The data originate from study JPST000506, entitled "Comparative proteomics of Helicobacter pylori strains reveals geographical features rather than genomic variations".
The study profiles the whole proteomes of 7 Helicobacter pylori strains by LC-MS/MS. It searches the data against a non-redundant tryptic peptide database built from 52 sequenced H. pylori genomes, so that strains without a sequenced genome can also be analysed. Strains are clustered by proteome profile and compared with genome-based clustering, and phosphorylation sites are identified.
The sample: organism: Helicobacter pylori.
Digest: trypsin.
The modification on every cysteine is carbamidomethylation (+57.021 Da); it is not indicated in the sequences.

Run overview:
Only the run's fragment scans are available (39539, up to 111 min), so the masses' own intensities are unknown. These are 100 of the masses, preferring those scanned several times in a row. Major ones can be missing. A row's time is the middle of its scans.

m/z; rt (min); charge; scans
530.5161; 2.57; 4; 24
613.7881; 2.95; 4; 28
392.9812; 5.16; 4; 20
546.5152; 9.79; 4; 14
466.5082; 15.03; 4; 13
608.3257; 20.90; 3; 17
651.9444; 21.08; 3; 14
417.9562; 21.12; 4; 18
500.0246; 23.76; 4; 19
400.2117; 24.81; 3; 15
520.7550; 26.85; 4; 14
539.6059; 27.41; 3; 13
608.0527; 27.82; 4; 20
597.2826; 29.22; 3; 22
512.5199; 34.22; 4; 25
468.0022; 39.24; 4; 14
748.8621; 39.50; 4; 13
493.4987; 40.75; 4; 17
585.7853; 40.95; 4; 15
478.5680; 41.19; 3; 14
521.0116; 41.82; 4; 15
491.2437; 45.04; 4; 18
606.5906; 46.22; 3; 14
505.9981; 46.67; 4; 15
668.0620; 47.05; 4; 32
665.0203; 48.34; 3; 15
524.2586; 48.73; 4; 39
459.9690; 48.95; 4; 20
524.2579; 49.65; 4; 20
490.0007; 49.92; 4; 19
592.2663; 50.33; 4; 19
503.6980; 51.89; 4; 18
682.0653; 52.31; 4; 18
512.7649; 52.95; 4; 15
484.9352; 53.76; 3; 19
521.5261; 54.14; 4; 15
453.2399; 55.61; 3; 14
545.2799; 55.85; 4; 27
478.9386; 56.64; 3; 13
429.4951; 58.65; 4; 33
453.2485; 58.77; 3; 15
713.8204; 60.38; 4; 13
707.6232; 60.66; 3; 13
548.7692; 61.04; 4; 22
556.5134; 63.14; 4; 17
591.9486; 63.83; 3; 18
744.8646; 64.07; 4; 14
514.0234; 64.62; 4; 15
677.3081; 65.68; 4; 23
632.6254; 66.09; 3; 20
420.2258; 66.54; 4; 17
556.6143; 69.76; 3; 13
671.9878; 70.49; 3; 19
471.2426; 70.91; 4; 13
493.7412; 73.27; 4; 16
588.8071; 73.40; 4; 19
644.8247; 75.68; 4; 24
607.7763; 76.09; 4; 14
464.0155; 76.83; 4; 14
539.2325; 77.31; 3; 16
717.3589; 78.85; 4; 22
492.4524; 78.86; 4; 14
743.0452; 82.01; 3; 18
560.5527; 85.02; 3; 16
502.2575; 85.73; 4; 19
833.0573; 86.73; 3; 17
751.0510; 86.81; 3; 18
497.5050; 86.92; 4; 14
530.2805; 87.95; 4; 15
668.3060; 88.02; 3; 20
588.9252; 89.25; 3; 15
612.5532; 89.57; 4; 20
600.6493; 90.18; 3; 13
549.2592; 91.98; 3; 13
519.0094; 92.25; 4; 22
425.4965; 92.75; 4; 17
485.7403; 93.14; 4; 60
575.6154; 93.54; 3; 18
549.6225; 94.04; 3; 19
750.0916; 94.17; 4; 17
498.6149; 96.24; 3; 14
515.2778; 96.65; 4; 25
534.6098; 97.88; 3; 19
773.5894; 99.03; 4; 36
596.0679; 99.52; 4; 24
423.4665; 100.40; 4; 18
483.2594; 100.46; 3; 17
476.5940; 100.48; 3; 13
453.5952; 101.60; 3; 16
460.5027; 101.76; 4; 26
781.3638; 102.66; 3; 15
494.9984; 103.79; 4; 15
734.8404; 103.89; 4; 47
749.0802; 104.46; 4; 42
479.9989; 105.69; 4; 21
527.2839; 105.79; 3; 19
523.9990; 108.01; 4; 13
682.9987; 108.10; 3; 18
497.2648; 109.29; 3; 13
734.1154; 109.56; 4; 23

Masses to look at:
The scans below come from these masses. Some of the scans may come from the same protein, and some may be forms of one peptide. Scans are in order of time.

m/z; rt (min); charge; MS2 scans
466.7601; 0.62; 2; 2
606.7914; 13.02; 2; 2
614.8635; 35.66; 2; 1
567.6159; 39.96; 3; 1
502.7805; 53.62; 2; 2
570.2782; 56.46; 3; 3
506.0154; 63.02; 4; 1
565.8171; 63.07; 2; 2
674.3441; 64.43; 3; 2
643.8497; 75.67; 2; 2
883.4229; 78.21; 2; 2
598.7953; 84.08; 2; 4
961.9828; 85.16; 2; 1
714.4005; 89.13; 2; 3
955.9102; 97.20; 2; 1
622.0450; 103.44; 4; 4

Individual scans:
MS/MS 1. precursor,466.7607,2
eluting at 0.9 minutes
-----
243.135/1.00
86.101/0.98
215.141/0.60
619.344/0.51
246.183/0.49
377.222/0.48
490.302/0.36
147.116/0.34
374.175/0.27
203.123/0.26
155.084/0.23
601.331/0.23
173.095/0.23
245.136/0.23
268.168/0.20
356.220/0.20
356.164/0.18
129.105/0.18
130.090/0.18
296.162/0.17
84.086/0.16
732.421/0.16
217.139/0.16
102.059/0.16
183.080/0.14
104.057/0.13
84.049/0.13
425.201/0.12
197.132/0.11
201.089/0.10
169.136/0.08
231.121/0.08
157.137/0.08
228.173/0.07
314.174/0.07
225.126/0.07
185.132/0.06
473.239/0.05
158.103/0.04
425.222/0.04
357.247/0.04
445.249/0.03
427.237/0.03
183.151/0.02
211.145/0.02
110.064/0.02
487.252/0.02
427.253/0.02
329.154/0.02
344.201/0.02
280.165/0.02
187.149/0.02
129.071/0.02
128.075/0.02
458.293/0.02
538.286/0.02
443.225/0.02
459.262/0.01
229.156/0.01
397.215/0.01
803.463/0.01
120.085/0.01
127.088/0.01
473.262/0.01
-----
Identified fragments: y1 at 147.116, y2 at 246.183, y3 at 377.222, y4 at 490.302, y5 at 619.344, y6 at 732.421, y7 at 803.463, b2 at 201.089, b3 at 314.174, b4 at 443.225, y1-H2O at 129.105, y1-NH3 at 130.090, y2-H2O at 228.173, y2-NH3 at 229.156, y4-NH3 at 473.262, y5-H2O at 601.331, b2-H2O at 183.080, b3-H2O at 296.162, b4-H2O at 425.201, b5-H2O at 538.286, a2 at 173.095, int IMV at 344.201, int EIM-H2O at 356.164, int IEI at 356.220, int EIM at 374.175, int AIEI at 427.253, int EIMV at 473.239
Ranking:
- EAIEIMVK (99%)
From: ATP-dependent zinc metalloprotease FtsH (ftsH, P71408)

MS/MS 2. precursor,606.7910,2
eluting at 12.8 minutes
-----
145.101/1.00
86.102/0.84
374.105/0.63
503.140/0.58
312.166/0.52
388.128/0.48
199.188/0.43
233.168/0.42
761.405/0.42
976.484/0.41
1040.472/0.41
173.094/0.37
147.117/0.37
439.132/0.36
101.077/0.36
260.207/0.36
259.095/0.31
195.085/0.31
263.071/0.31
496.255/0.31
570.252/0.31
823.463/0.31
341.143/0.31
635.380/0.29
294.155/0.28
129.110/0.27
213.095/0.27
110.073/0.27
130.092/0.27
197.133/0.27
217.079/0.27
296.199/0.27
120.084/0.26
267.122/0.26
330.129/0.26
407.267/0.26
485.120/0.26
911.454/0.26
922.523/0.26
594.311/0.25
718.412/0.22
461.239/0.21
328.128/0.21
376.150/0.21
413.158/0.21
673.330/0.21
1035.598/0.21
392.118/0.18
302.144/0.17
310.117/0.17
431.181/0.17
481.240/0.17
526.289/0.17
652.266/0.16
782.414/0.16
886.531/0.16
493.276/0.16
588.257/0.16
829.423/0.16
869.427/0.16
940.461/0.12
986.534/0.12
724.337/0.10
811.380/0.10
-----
Identified fragments: y1 at 147.117, y2 at 260.207, y3 at 407.267, y5 at 635.380, y6 at 782.414, y7 at 911.454, y8 at 1040.472, b2 at 173.094, b3 at 302.144, b4 at 431.181, y1-NH3 at 130.092, y6-CH4SO at 718.412, b4-H2O at 413.158, a2 at 145.101, int AEE at 330.129, int EM[Oxidation]D-H2O at 374.105, int EM[Oxidation]D at 392.118, imm(F) at 120.084
Ranking:
- TAEEM[Oxidation]DLFIK (99%)
From: ATP-dependent zinc metalloprotease FtsH (ftsH, P71408)

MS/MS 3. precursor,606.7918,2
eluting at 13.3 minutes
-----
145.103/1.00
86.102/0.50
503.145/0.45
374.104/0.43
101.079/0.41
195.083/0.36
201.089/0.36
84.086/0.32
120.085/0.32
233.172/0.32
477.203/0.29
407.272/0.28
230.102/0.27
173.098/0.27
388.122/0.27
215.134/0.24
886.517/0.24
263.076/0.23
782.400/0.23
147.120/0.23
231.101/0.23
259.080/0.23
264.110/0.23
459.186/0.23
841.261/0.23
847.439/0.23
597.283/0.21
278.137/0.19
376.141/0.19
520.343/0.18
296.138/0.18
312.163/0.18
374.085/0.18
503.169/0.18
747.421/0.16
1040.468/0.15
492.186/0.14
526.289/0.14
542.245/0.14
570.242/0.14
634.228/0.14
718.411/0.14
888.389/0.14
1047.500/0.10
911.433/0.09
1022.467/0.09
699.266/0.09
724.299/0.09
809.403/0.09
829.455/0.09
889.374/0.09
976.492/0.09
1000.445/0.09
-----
Same precursor as scan 2. Recurring here: scan 2's b2, y3, y6, y7 and y8.
Identified fragments: y3 at 407.272, y4 at 520.343, y6 at 782.400, y7 at 911.433, y8 at 1040.468, b2 at 173.098, y6-CH4SO at 718.411, y7-CH4SO at 847.439, y8-CH4SO at 976.492, y8-H2O at 1022.467, b8-CH4SO at 889.374
Ranking:
- TAEEM[Oxidation]DLFIK (90%)
From: ATP-dependent zinc metalloprotease FtsH (ftsH, P71408)

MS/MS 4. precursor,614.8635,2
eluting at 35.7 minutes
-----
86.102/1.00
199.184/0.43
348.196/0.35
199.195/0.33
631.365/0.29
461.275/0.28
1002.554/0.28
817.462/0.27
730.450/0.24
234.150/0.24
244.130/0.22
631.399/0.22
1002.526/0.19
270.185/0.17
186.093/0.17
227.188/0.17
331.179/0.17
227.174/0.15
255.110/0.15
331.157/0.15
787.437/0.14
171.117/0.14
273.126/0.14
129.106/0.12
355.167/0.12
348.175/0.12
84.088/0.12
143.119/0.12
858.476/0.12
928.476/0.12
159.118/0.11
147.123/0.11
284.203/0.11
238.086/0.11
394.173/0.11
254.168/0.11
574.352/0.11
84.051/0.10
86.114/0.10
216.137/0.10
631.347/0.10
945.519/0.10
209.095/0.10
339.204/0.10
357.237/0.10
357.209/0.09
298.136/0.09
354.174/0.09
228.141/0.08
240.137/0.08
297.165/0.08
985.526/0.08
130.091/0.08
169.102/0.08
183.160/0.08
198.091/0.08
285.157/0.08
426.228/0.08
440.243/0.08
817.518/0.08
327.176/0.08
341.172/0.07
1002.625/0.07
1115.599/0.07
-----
Identified fragments: y2 at 234.150, y3 at 348.196, y4 at 461.275, y5 at 574.352, y6 at 631.365, y7 at 730.450, y8 at 817.462, y9 at 945.519, y10 at 1002.554, y11 at 1115.599, b2 at 227.174, b3 at 284.203, y1-NH3 at 130.091, y2-H2O at 216.137, y3-NH3 at 331.157, y7-NH3^2+ at 357.209, y9-NH3 at 928.476, y10-NH3 at 985.526, a2 at 199.184, int SVG at 244.130
Ranking:
- ILGQSVGLLNSK (99%)
From: ABC transporter ATP-binding protein (HK440_02120, A0AAE7ANM6)

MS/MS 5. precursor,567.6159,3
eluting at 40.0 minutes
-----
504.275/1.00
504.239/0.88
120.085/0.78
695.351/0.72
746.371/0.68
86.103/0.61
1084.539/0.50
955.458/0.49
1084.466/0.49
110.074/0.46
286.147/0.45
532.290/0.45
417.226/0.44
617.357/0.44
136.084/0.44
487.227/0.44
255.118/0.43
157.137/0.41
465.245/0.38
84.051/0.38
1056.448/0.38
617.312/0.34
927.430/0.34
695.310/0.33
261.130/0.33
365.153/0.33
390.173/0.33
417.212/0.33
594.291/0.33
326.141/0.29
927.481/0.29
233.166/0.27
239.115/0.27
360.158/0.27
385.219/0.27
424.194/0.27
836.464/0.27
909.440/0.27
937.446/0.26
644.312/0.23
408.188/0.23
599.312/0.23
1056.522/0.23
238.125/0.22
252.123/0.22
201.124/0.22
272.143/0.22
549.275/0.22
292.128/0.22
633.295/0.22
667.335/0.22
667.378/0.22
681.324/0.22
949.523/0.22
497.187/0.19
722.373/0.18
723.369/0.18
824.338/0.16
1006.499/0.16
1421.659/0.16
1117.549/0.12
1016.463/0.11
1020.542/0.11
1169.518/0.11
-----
Identified fragments: y4 at 417.226, y5 at 504.239, y6 at 617.357, y7 at 746.371, y8 at 909.440, y9 at 1006.499, y10 at 1169.518, b4 at 532.290, b5 at 695.351, b7 at 955.458, b8 at 1084.539, b9^2+ at 599.312, y2-NH3 at 286.147, y5-NH3 at 487.227, b7-H2O at 937.446, a1 at 120.085, a2 at 233.166, a7 at 927.481, a8 at 1056.522, int LDR at 385.219, int PYE at 390.173, int YPY at 424.194
Ranking:
- FLDRYPYELSGGQR (99%)
From: ABC transporter ATP-binding protein (HK440_02120, A0AAE7ANM6)

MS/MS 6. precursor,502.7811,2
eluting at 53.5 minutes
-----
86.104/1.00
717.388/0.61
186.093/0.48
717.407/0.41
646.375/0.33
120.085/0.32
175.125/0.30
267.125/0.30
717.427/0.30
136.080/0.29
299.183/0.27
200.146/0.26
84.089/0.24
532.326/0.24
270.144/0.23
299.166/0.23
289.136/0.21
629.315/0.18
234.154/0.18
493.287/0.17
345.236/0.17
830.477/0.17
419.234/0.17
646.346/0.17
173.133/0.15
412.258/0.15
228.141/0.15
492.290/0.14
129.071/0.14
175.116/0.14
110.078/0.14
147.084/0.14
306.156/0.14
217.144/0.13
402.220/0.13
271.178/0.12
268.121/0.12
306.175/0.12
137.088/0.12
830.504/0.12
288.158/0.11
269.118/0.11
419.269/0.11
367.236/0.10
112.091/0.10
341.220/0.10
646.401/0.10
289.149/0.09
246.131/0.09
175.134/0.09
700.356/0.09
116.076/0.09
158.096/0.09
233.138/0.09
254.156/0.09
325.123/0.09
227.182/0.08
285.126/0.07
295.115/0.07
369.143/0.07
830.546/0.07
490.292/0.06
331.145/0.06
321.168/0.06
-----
Identified fragments: y1 at 175.116, y2 at 306.156, y3 at 419.234, y4 at 532.326, y5 at 646.375, y6 at 717.407, y7 at 830.504, b3 at 288.158, b8 at 830.477, y1-NH3 at 158.096, y2-NH3 at 289.136, y3-NH3 at 402.220, y6-NH3 at 700.356, b3-H2O at 270.144, int IAN at 299.166, int NLI at 341.220, int IANL at 412.258
Ranking:
- SSIANLIMR (50%)
- SSIANIIMR (50%)
The sequence fits with Ile and with Leu.
From: ABC transporter ATP-binding protein (HK440_02120, A0AAE7ANM6)

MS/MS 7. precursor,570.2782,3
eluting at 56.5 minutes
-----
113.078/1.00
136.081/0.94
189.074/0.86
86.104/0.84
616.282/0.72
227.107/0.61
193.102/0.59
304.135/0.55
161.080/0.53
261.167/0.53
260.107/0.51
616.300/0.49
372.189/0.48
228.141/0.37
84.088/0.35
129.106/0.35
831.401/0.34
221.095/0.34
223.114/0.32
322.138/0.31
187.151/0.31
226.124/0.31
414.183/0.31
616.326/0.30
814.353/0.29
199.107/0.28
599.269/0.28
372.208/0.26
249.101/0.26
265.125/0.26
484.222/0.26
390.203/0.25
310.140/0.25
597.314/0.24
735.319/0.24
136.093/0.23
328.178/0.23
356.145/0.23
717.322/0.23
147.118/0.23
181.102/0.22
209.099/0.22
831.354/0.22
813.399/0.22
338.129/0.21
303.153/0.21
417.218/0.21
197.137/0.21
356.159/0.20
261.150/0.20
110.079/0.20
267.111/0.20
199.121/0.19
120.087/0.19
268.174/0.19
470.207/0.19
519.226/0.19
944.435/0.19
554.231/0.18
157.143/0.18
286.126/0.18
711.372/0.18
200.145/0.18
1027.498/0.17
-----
Identified fragments: y1 at 147.118, y2 at 261.150, y3 at 390.203, y4 at 519.226, y5 at 616.300, y6 at 717.322, y7 at 831.401, y8 at 944.435, b2 at 189.074, b3 at 260.107, y1-H2O at 129.106, y3-H2O at 372.189, y5-NH3 at 599.269, y7-H2O at 813.399, y7-NH3 at 814.353, y9-H2O at 1027.498, a2 at 161.080, int GYT-H2O at 304.135, int GYT at 322.138, int PEE at 356.145
Ranking:
- GMAALGYTLNTPEENK (99%)
From: ATP-dependent zinc metalloprotease FtsH (ftsH, P71408)

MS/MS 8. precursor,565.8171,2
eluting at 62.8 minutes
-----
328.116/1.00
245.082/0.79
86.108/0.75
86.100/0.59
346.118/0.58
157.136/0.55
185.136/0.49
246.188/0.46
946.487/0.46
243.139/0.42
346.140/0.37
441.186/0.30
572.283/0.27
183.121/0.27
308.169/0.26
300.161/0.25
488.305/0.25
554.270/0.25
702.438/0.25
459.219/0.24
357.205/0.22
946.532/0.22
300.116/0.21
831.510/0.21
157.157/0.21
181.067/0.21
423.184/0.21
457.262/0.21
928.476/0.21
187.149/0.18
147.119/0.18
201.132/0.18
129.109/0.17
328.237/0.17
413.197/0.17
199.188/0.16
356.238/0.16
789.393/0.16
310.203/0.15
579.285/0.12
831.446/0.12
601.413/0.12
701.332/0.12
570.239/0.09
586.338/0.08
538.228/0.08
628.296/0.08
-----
Identified fragments: y1 at 147.119, y2 at 246.188, y4 at 488.305, y5 at 601.413, y6 at 702.438, y7 at 831.510, y8 at 946.487, b2 at 185.136, b3 at 300.161, y1-H2O at 129.109, y3-H2O at 357.205, y8-H2O at 928.476, a2 at 157.136, int LDET at 459.219, imm(L/I) at 86.100
Ranking:
- ALDETLLEVK (99%)
From: ABC transporter ATP-binding protein (HK440_02120, A0AAE7ANM6)

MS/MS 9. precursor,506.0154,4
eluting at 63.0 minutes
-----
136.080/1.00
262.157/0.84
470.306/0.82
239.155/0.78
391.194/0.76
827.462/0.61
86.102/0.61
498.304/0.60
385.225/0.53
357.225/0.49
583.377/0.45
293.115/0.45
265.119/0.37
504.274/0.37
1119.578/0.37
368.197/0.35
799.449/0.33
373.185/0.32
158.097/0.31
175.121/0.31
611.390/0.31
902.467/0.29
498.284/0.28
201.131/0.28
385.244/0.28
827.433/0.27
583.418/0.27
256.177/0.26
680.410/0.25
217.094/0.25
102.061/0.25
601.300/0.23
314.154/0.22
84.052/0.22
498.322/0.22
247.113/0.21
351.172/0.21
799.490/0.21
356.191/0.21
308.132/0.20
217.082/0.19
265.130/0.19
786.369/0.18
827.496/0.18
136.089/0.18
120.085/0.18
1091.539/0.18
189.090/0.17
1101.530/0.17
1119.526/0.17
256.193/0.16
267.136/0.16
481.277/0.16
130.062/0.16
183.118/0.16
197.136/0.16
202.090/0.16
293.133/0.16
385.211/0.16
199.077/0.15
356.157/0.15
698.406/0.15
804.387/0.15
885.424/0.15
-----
Identified fragments: y1 at 175.121, y2 at 262.157, y3 at 391.194, y4 at 504.274, y8 at 902.467, b2 at 256.177, b3 at 385.225, b4 at 498.304, b5 at 611.390, b6 at 698.406, b7 at 827.462, b9 at 1119.578, y1-NH3 at 158.097, y3-H2O at 373.185, y5-NH3 at 601.300, y7-NH3 at 786.369, y8-NH3 at 885.424, b2-NH3 at 239.155, b3-NH3 at 368.197, b4-NH3 at 481.277, b6-H2O at 680.410, b9-H2O at 1101.530, a3 at 357.225, a4 at 470.306, int SE-CO at 189.090, int SE at 217.082, int EY-CO at 265.119, int EY at 293.115
Ranking:
- VREIISEYEVANNLESR (99%)
From: ATP-dependent zinc metalloprotease FtsH (ftsH, P71408)

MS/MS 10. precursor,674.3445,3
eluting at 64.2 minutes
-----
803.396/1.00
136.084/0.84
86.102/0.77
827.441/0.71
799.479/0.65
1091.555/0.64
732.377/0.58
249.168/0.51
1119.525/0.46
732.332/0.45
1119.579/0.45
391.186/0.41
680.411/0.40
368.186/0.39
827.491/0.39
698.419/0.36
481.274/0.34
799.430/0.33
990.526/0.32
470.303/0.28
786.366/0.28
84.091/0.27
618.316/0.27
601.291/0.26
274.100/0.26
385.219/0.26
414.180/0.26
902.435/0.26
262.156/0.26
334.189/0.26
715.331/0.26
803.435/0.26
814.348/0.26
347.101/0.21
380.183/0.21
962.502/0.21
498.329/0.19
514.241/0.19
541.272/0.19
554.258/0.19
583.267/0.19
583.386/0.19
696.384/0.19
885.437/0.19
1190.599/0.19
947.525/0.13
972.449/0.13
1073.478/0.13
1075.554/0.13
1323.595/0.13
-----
Same neutral mass as scan 9, in a different charge state. Recurring here: that scan's b3, b6, b9, y2 and y3.
Identified fragments: y2 at 262.156, y3 at 391.186, y5 at 618.316, y6 at 732.377, y7 at 803.396, y8 at 902.435, y11 at 1323.595, b3 at 385.219, b6 at 698.419, b7 at 827.441, b8 at 990.526, b9 at 1119.579, y5-NH3 at 601.291, y6-NH3 at 715.331, y7-NH3 at 786.366, y8-NH3 at 885.437, b3-NH3 at 368.186, b4-NH3 at 481.274, b6-H2O at 680.411, a9 at 1091.555
Ranking:
- VREIISEYEVANNLESR (99%)
From: ATP-dependent zinc metalloprotease FtsH (ftsH, P71408)

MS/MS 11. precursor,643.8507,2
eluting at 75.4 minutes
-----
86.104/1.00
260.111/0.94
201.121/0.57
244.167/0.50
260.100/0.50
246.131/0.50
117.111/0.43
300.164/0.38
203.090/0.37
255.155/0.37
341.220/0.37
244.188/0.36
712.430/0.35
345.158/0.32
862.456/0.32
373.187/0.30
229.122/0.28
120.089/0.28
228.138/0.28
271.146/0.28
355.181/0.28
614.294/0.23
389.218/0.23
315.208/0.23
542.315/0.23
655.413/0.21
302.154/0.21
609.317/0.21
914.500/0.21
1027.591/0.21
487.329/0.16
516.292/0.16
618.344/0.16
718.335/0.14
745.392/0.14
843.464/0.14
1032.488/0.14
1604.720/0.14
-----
Identified fragments: y2 at 244.167, y3 at 315.208, y5 at 542.315, y6 at 655.413, y7 at 712.430, y8 at 843.464, y9 at 914.500, y10 at 1027.591, b2 at 260.111, b3 at 373.187, b7 at 745.392, b3-H2O at 355.181, b6-H2O at 614.294, int AMG at 260.100, int MGI at 302.154, int IIN at 341.220, int CIA at 345.158
Ranking:
- VCIAMGIINAPK (99%)
From: ABC transporter ATP-binding protein (HK440_02120, A0AAE7ANM6)

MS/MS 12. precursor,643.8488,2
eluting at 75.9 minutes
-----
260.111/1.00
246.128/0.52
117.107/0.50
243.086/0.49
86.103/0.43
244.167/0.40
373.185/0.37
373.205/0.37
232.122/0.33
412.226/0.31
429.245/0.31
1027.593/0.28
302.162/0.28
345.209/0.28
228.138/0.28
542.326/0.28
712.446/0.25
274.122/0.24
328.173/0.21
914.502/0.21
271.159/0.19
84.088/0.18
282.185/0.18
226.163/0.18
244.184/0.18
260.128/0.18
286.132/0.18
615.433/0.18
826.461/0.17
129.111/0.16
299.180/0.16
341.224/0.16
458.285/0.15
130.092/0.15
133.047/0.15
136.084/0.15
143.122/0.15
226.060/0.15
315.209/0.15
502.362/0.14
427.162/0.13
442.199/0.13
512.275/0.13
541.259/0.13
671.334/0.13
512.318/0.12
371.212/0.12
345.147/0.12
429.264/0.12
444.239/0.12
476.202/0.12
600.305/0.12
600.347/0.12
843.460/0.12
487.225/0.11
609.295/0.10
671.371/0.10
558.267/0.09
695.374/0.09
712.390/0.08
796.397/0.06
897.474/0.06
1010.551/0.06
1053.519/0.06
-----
Same precursor as scan 11. Shared peaks include that scan's b3, y2, y3, y5, y7, y8, y9 and y10.
Identified fragments: y2 at 244.167, y3 at 315.209, y4 at 429.245, y5 at 542.326, y7 at 712.446, y8 at 843.460, y9 at 914.502, y10 at 1027.593, b2 at 260.111, b3 at 373.185, b4 at 444.239, y4-NH3 at 412.226, y8-NH3 at 826.461, y9-NH3 at 897.474, y10-NH3 at 1010.551, a3 at 345.209, int CIAM at 476.202
Ranking:
- VCIAMGIINAPK (99%)
From: ABC transporter ATP-binding protein (HK440_02120, A0AAE7ANM6)

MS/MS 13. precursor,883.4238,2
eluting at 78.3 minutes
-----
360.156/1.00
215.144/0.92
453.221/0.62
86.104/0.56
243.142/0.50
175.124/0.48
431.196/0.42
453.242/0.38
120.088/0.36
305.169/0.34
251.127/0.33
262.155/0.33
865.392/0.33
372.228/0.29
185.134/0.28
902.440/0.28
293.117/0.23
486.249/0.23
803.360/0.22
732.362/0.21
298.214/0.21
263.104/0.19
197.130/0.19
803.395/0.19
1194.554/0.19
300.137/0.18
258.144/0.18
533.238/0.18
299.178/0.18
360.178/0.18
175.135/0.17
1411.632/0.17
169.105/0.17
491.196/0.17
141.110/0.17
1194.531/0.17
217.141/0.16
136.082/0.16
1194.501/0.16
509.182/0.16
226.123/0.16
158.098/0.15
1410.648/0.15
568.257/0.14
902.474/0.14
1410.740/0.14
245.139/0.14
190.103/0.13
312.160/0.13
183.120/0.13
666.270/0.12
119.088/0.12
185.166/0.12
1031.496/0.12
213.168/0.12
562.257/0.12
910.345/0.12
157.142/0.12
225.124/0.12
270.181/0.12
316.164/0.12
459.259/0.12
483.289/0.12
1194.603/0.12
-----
Relative to scan 10, this peptide measures about 255.18 Da lighter. The peaks in common include that scan's y2, y6 and y7.
Identified fragments: y1 at 175.124, y2 at 262.155, y6 at 732.362, y7 at 803.395, y8 at 902.474, y9 at 1031.496, y10 at 1194.554, y12 at 1410.648, b2 at 243.142, y1-NH3 at 158.098, y4-H2O at 486.249, b2-H2O at 225.124, a2 at 215.144, int SEYE at 509.182, y12 13C at 1411.632
Ranking:
- EIISEYEVANNLESR (99%)
From: ATP-dependent zinc metalloprotease FtsH (ftsH, P71408)

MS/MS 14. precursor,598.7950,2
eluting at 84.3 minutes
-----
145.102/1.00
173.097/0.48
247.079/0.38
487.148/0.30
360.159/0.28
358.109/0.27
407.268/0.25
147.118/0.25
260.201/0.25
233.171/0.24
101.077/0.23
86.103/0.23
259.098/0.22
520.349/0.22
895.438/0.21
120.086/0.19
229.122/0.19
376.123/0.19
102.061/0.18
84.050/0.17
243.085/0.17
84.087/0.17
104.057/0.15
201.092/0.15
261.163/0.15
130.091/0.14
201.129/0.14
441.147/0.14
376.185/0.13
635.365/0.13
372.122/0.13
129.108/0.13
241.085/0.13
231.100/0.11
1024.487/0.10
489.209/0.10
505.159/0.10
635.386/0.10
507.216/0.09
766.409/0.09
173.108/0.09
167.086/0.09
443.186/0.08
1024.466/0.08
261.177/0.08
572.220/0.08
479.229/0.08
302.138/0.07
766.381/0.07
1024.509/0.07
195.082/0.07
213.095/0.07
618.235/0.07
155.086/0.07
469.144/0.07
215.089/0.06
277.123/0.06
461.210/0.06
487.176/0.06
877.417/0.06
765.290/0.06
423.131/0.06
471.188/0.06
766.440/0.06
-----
Relative to scan 2, this peptide measures about 15.99 Da lighter. Recurring here: that scan's b2, b3, y1, y2, y3 and y5. Shifted by that mass: scan 2's y6 to 766.409.
Identified fragments: y1 at 147.118, y2 at 260.201, y3 at 407.268, y4 at 520.349, y5 at 635.386, y6 at 766.409, y7 at 895.438, y8 at 1024.509, b2 at 173.097, b3 at 302.138, y1-NH3 at 130.091, y7-H2O at 877.417, b2-H2O at 155.086, a2 at 145.102, int EMD-H2O at 358.109, int MDL at 360.159, int EMD at 376.123, int DLF at 376.185, int EMDL at 489.209, int EEMD at 505.159
Ranking:
- TAEEMDLFIK (99%)
From: ATP-dependent zinc metalloprotease FtsH (ftsH, P71408)

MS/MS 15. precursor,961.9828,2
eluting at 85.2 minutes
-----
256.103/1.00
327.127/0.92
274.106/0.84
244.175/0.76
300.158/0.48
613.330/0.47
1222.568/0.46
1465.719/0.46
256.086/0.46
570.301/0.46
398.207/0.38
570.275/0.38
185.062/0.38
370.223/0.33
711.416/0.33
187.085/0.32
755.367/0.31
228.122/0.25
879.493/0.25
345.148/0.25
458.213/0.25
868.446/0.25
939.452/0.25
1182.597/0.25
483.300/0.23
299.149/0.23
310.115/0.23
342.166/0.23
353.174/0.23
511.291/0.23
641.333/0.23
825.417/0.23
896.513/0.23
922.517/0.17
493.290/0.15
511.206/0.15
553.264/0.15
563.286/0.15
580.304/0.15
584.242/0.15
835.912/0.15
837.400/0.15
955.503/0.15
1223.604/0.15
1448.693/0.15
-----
Identified fragments: y2 at 244.175, y5 at 570.301, y6 at 641.333, y7 at 755.367, y8 at 868.446, y9 at 955.503, y11 at 1182.597, y14 at 1465.719, y16^2+ at 825.417, b3 at 274.106, b4 at 345.148, b5 at 458.213, y3-NH3 at 342.166, y5-NH3 at 553.264, y14-NH3 at 1448.693, b3-H2O at 256.086, b4-H2O at 327.127, b9-H2O at 837.400, int PSVN at 398.207, int PSVNL at 511.291
Ranking:
- ADSALPSVNLSLNAPNDPK (99%)
From: Flagellar biosynthetic protein FliP (fliP, A0A1V3BJL5)

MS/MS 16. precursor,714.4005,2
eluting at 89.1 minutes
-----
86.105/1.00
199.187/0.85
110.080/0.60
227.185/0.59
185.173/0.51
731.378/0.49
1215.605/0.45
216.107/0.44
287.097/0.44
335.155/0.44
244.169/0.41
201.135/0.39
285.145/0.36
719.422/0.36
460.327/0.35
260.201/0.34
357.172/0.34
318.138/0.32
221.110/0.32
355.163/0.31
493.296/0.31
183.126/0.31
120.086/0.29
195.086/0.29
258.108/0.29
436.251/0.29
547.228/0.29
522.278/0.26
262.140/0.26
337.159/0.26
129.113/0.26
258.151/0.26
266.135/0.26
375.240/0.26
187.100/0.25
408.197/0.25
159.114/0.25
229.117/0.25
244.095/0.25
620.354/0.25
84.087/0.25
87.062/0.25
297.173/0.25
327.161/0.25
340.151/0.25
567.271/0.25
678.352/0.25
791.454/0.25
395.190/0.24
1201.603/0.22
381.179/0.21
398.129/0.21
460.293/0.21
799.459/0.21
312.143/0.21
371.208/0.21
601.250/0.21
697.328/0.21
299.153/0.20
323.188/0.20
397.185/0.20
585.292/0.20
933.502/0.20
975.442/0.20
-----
Identified fragments: y2 at 262.140, y7 at 731.378, y9 at 975.442, y11 at 1201.603, a2 at 199.187
Ranking:
- IILLDEPTSALDK (90%)
From: ABC transporter ATP-binding protein (HK440_02120, A0AAE7ANM6)

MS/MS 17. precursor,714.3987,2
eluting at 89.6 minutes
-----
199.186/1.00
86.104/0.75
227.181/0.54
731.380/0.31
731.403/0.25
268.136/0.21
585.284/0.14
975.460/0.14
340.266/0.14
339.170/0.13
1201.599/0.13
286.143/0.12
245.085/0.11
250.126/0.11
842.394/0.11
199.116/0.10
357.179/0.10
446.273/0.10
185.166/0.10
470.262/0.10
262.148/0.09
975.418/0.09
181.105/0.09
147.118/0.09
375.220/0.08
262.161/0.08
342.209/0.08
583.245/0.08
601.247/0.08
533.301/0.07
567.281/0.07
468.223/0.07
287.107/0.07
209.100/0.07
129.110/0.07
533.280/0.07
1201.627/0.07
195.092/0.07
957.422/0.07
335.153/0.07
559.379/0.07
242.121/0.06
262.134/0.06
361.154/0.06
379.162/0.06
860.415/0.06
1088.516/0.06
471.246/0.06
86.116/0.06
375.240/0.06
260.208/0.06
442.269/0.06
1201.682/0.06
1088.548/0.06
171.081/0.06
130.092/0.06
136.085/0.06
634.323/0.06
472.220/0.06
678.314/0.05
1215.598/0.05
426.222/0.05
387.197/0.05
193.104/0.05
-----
The same precursor as scan 16. Shared peaks include scan 16's y2, y9 and y11.
Identified fragments: y1 at 147.118, y2 at 262.134, y3 at 375.220, y4 at 446.273, y5 at 533.301, y6 at 634.323, y7 at 731.403, y8 at 860.415, y9 at 975.460, y10 at 1088.548, y11 at 1201.627, b2 at 227.181, b3 at 340.266, y8-H2O at 842.394, y9-H2O at 957.422, a2 at 199.186, int PTS at 286.143, int PTSA at 357.179, int PTSAL at 470.262, int LLDE at 471.246, int PTSALD at 585.284
Ranking:
- IILLDEPTSALDK (99%)
From: ABC transporter ATP-binding protein (HK440_02120, A0AAE7ANM6)

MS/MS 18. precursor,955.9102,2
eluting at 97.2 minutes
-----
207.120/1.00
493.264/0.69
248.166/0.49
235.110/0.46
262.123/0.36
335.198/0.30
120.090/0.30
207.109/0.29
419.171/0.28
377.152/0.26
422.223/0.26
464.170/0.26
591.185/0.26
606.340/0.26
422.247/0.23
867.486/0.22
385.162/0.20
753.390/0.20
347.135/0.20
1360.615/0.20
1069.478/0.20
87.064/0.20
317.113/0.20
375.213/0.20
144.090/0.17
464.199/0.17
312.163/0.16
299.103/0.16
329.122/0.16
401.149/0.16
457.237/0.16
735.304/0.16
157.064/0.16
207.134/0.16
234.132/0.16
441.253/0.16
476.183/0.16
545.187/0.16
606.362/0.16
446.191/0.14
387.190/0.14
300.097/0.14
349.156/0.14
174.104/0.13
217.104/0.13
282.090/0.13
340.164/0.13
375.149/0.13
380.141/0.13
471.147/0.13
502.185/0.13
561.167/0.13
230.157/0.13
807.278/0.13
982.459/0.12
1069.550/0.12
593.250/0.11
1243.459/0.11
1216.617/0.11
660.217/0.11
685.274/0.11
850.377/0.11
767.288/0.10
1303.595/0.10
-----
Identified fragments: y2 at 248.166, y3 at 335.198, y4 at 422.223, y5 at 493.264, y6 at 606.340, y7 at 753.390, y8 at 867.486, y9 at 982.459, y10 at 1069.550, y11 at 1216.617, y12 at 1303.595, y13 at 1360.615, b2 at 235.110, b3 at 349.156, y2-H2O at 230.157, b2-H2O at 217.104, b4-NH3 at 419.171, b6-NH3 at 591.185, a2 at 207.109, int NSD-H2O at 299.103, int NSD at 317.113, int DNF at 377.152
Ranking:
- SFNSDGSFSDNFLASSTK (99%)
From: ATP-dependent zinc metalloprotease FtsH (ftsH, P71408)

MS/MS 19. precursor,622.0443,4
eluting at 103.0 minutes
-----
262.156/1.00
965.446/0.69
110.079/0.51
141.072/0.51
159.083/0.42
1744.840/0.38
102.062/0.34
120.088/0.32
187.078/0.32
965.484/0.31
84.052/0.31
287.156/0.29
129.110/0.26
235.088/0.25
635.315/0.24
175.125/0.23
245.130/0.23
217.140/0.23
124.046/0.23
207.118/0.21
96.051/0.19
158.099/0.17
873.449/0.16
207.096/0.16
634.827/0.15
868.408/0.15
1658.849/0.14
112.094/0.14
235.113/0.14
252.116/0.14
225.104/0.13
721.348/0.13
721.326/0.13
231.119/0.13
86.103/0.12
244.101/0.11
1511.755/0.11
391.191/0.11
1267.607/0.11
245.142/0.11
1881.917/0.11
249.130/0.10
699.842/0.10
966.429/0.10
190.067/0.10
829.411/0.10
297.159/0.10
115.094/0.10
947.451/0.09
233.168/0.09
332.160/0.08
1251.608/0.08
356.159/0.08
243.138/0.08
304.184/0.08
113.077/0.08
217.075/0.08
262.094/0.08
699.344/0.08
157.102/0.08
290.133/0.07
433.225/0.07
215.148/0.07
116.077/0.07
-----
Identified fragments: y1 at 175.125, y2 at 262.156, y3 at 391.191, y7 at 721.348, y8 at 868.408, y9 at 965.484, y11^2+ at 634.827, y12^2+ at 699.344, y14^2+ at 829.411, y15 at 1744.840, y16 at 1881.917, b2 at 187.078, b3 at 244.101, y2-NH3 at 245.130, y9-H2O at 947.451, y11-NH3 at 1251.608, int PFS at 332.160, int EFR at 433.225, imm(R) at 129.110, y12^2+ 13C at 699.842
Ranking:
- GEGVM[Oxidation]NHSFLEFRPFSGSVESR (99%)
From: Large ribosomal subunit assembly factor BipA (bipA, O25225)

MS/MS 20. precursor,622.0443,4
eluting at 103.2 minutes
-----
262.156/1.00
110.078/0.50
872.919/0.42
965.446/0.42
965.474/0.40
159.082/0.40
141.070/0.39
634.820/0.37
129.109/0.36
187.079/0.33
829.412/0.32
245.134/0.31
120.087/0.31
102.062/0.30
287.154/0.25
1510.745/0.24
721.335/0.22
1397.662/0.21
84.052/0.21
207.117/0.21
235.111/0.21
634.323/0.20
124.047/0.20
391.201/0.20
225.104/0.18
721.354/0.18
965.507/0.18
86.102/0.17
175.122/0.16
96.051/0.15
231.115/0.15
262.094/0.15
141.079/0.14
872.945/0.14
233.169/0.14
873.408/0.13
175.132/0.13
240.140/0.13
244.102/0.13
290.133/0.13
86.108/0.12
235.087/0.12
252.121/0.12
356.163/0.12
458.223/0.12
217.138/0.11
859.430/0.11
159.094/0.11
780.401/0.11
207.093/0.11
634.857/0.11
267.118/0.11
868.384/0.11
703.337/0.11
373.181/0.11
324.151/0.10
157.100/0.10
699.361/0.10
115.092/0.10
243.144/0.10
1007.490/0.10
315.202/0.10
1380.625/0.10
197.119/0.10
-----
Same precursor as scan 19 and at about the same time. The peaks in common include scan 19's y1, y2, y3, y7, y9, y11^2+, y12^2+ and y14^2+.
Identified fragments: y1 at 175.122, y2 at 262.156, y3 at 391.201, y6 at 634.323, y7 at 721.354, y8 at 868.384, y9 at 965.474, y11^2+ at 634.820, y12 at 1397.662, y12^2+ at 699.361, y13 at 1510.745, y14^2+ at 829.412, y15^2+ at 872.945, b2 at 187.079, b3 at 244.102, y2-NH3 at 245.134, y3-H2O at 373.181, y7-H2O at 703.337, y12-NH3 at 1380.625, a2 at 159.082
Ranking:
- GEGVM[Oxidation]NHSFLEFRPFSGSVESR (99%)
From: Large ribosomal subunit assembly factor BipA (bipA, O25225)

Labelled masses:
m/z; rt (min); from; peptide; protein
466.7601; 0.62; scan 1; EAIEIMVK; ftsH
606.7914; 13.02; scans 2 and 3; TAEEM[Oxidation]DLFIK; ftsH
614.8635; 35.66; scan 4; ILGQSVGLLNSK; ABC transporter ATP-binding protein (A0AAE7ANM6)
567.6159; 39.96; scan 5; FLDRYPYELSGGQR; ABC transporter ATP-binding protein (A0AAE7ANM6)
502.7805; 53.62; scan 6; SSIANLIMR (I or L uncertain); ABC transporter ATP-binding protein (A0AAE7ANM6)
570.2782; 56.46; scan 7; GMAALGYTLNTPEENK; ftsH
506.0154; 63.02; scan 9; VREIISEYEVANNLESR; ftsH
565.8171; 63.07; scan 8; ALDETLLEVK; ABC transporter ATP-binding protein (A0AAE7ANM6)
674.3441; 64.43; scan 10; VREIISEYEVANNLESR; ftsH
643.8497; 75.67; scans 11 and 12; VCIAMGIINAPK; ABC transporter ATP-binding protein (A0AAE7ANM6)
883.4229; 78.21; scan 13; EIISEYEVANNLESR; ftsH
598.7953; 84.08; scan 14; TAEEMDLFIK; ftsH
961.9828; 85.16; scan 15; ADSALPSVNLSLNAPNDPK; fliP
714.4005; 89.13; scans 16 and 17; IILLDEPTSALDK; ABC transporter ATP-binding protein (A0AAE7ANM6)
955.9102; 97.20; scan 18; SFNSDGSFSDNFLASSTK; ftsH
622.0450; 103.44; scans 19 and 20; GEGVM[Oxidation]NHSFLEFRPFSGSVESR; bipA

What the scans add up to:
- Scans 1, 2, 3, 7, 9, 10, 13, 14 and 18: 6 peptides of ATP-dependent zinc metalloprotease FtsH (ftsH, P71408). These scans cover residues 32-49, 460-475, 559-568, 587-594 and 607-623 of its 632 residues.
- Scans 4, 5, 6, 8, 11, 12, 16 and 17: 6 peptides of ABC transporter ATP-binding protein (HK440_02120, A0AAE7ANM6). These scans cover residues 41-49, 138-151, 154-165, 258-267, 330-341 and 432-444 of its 516 residues.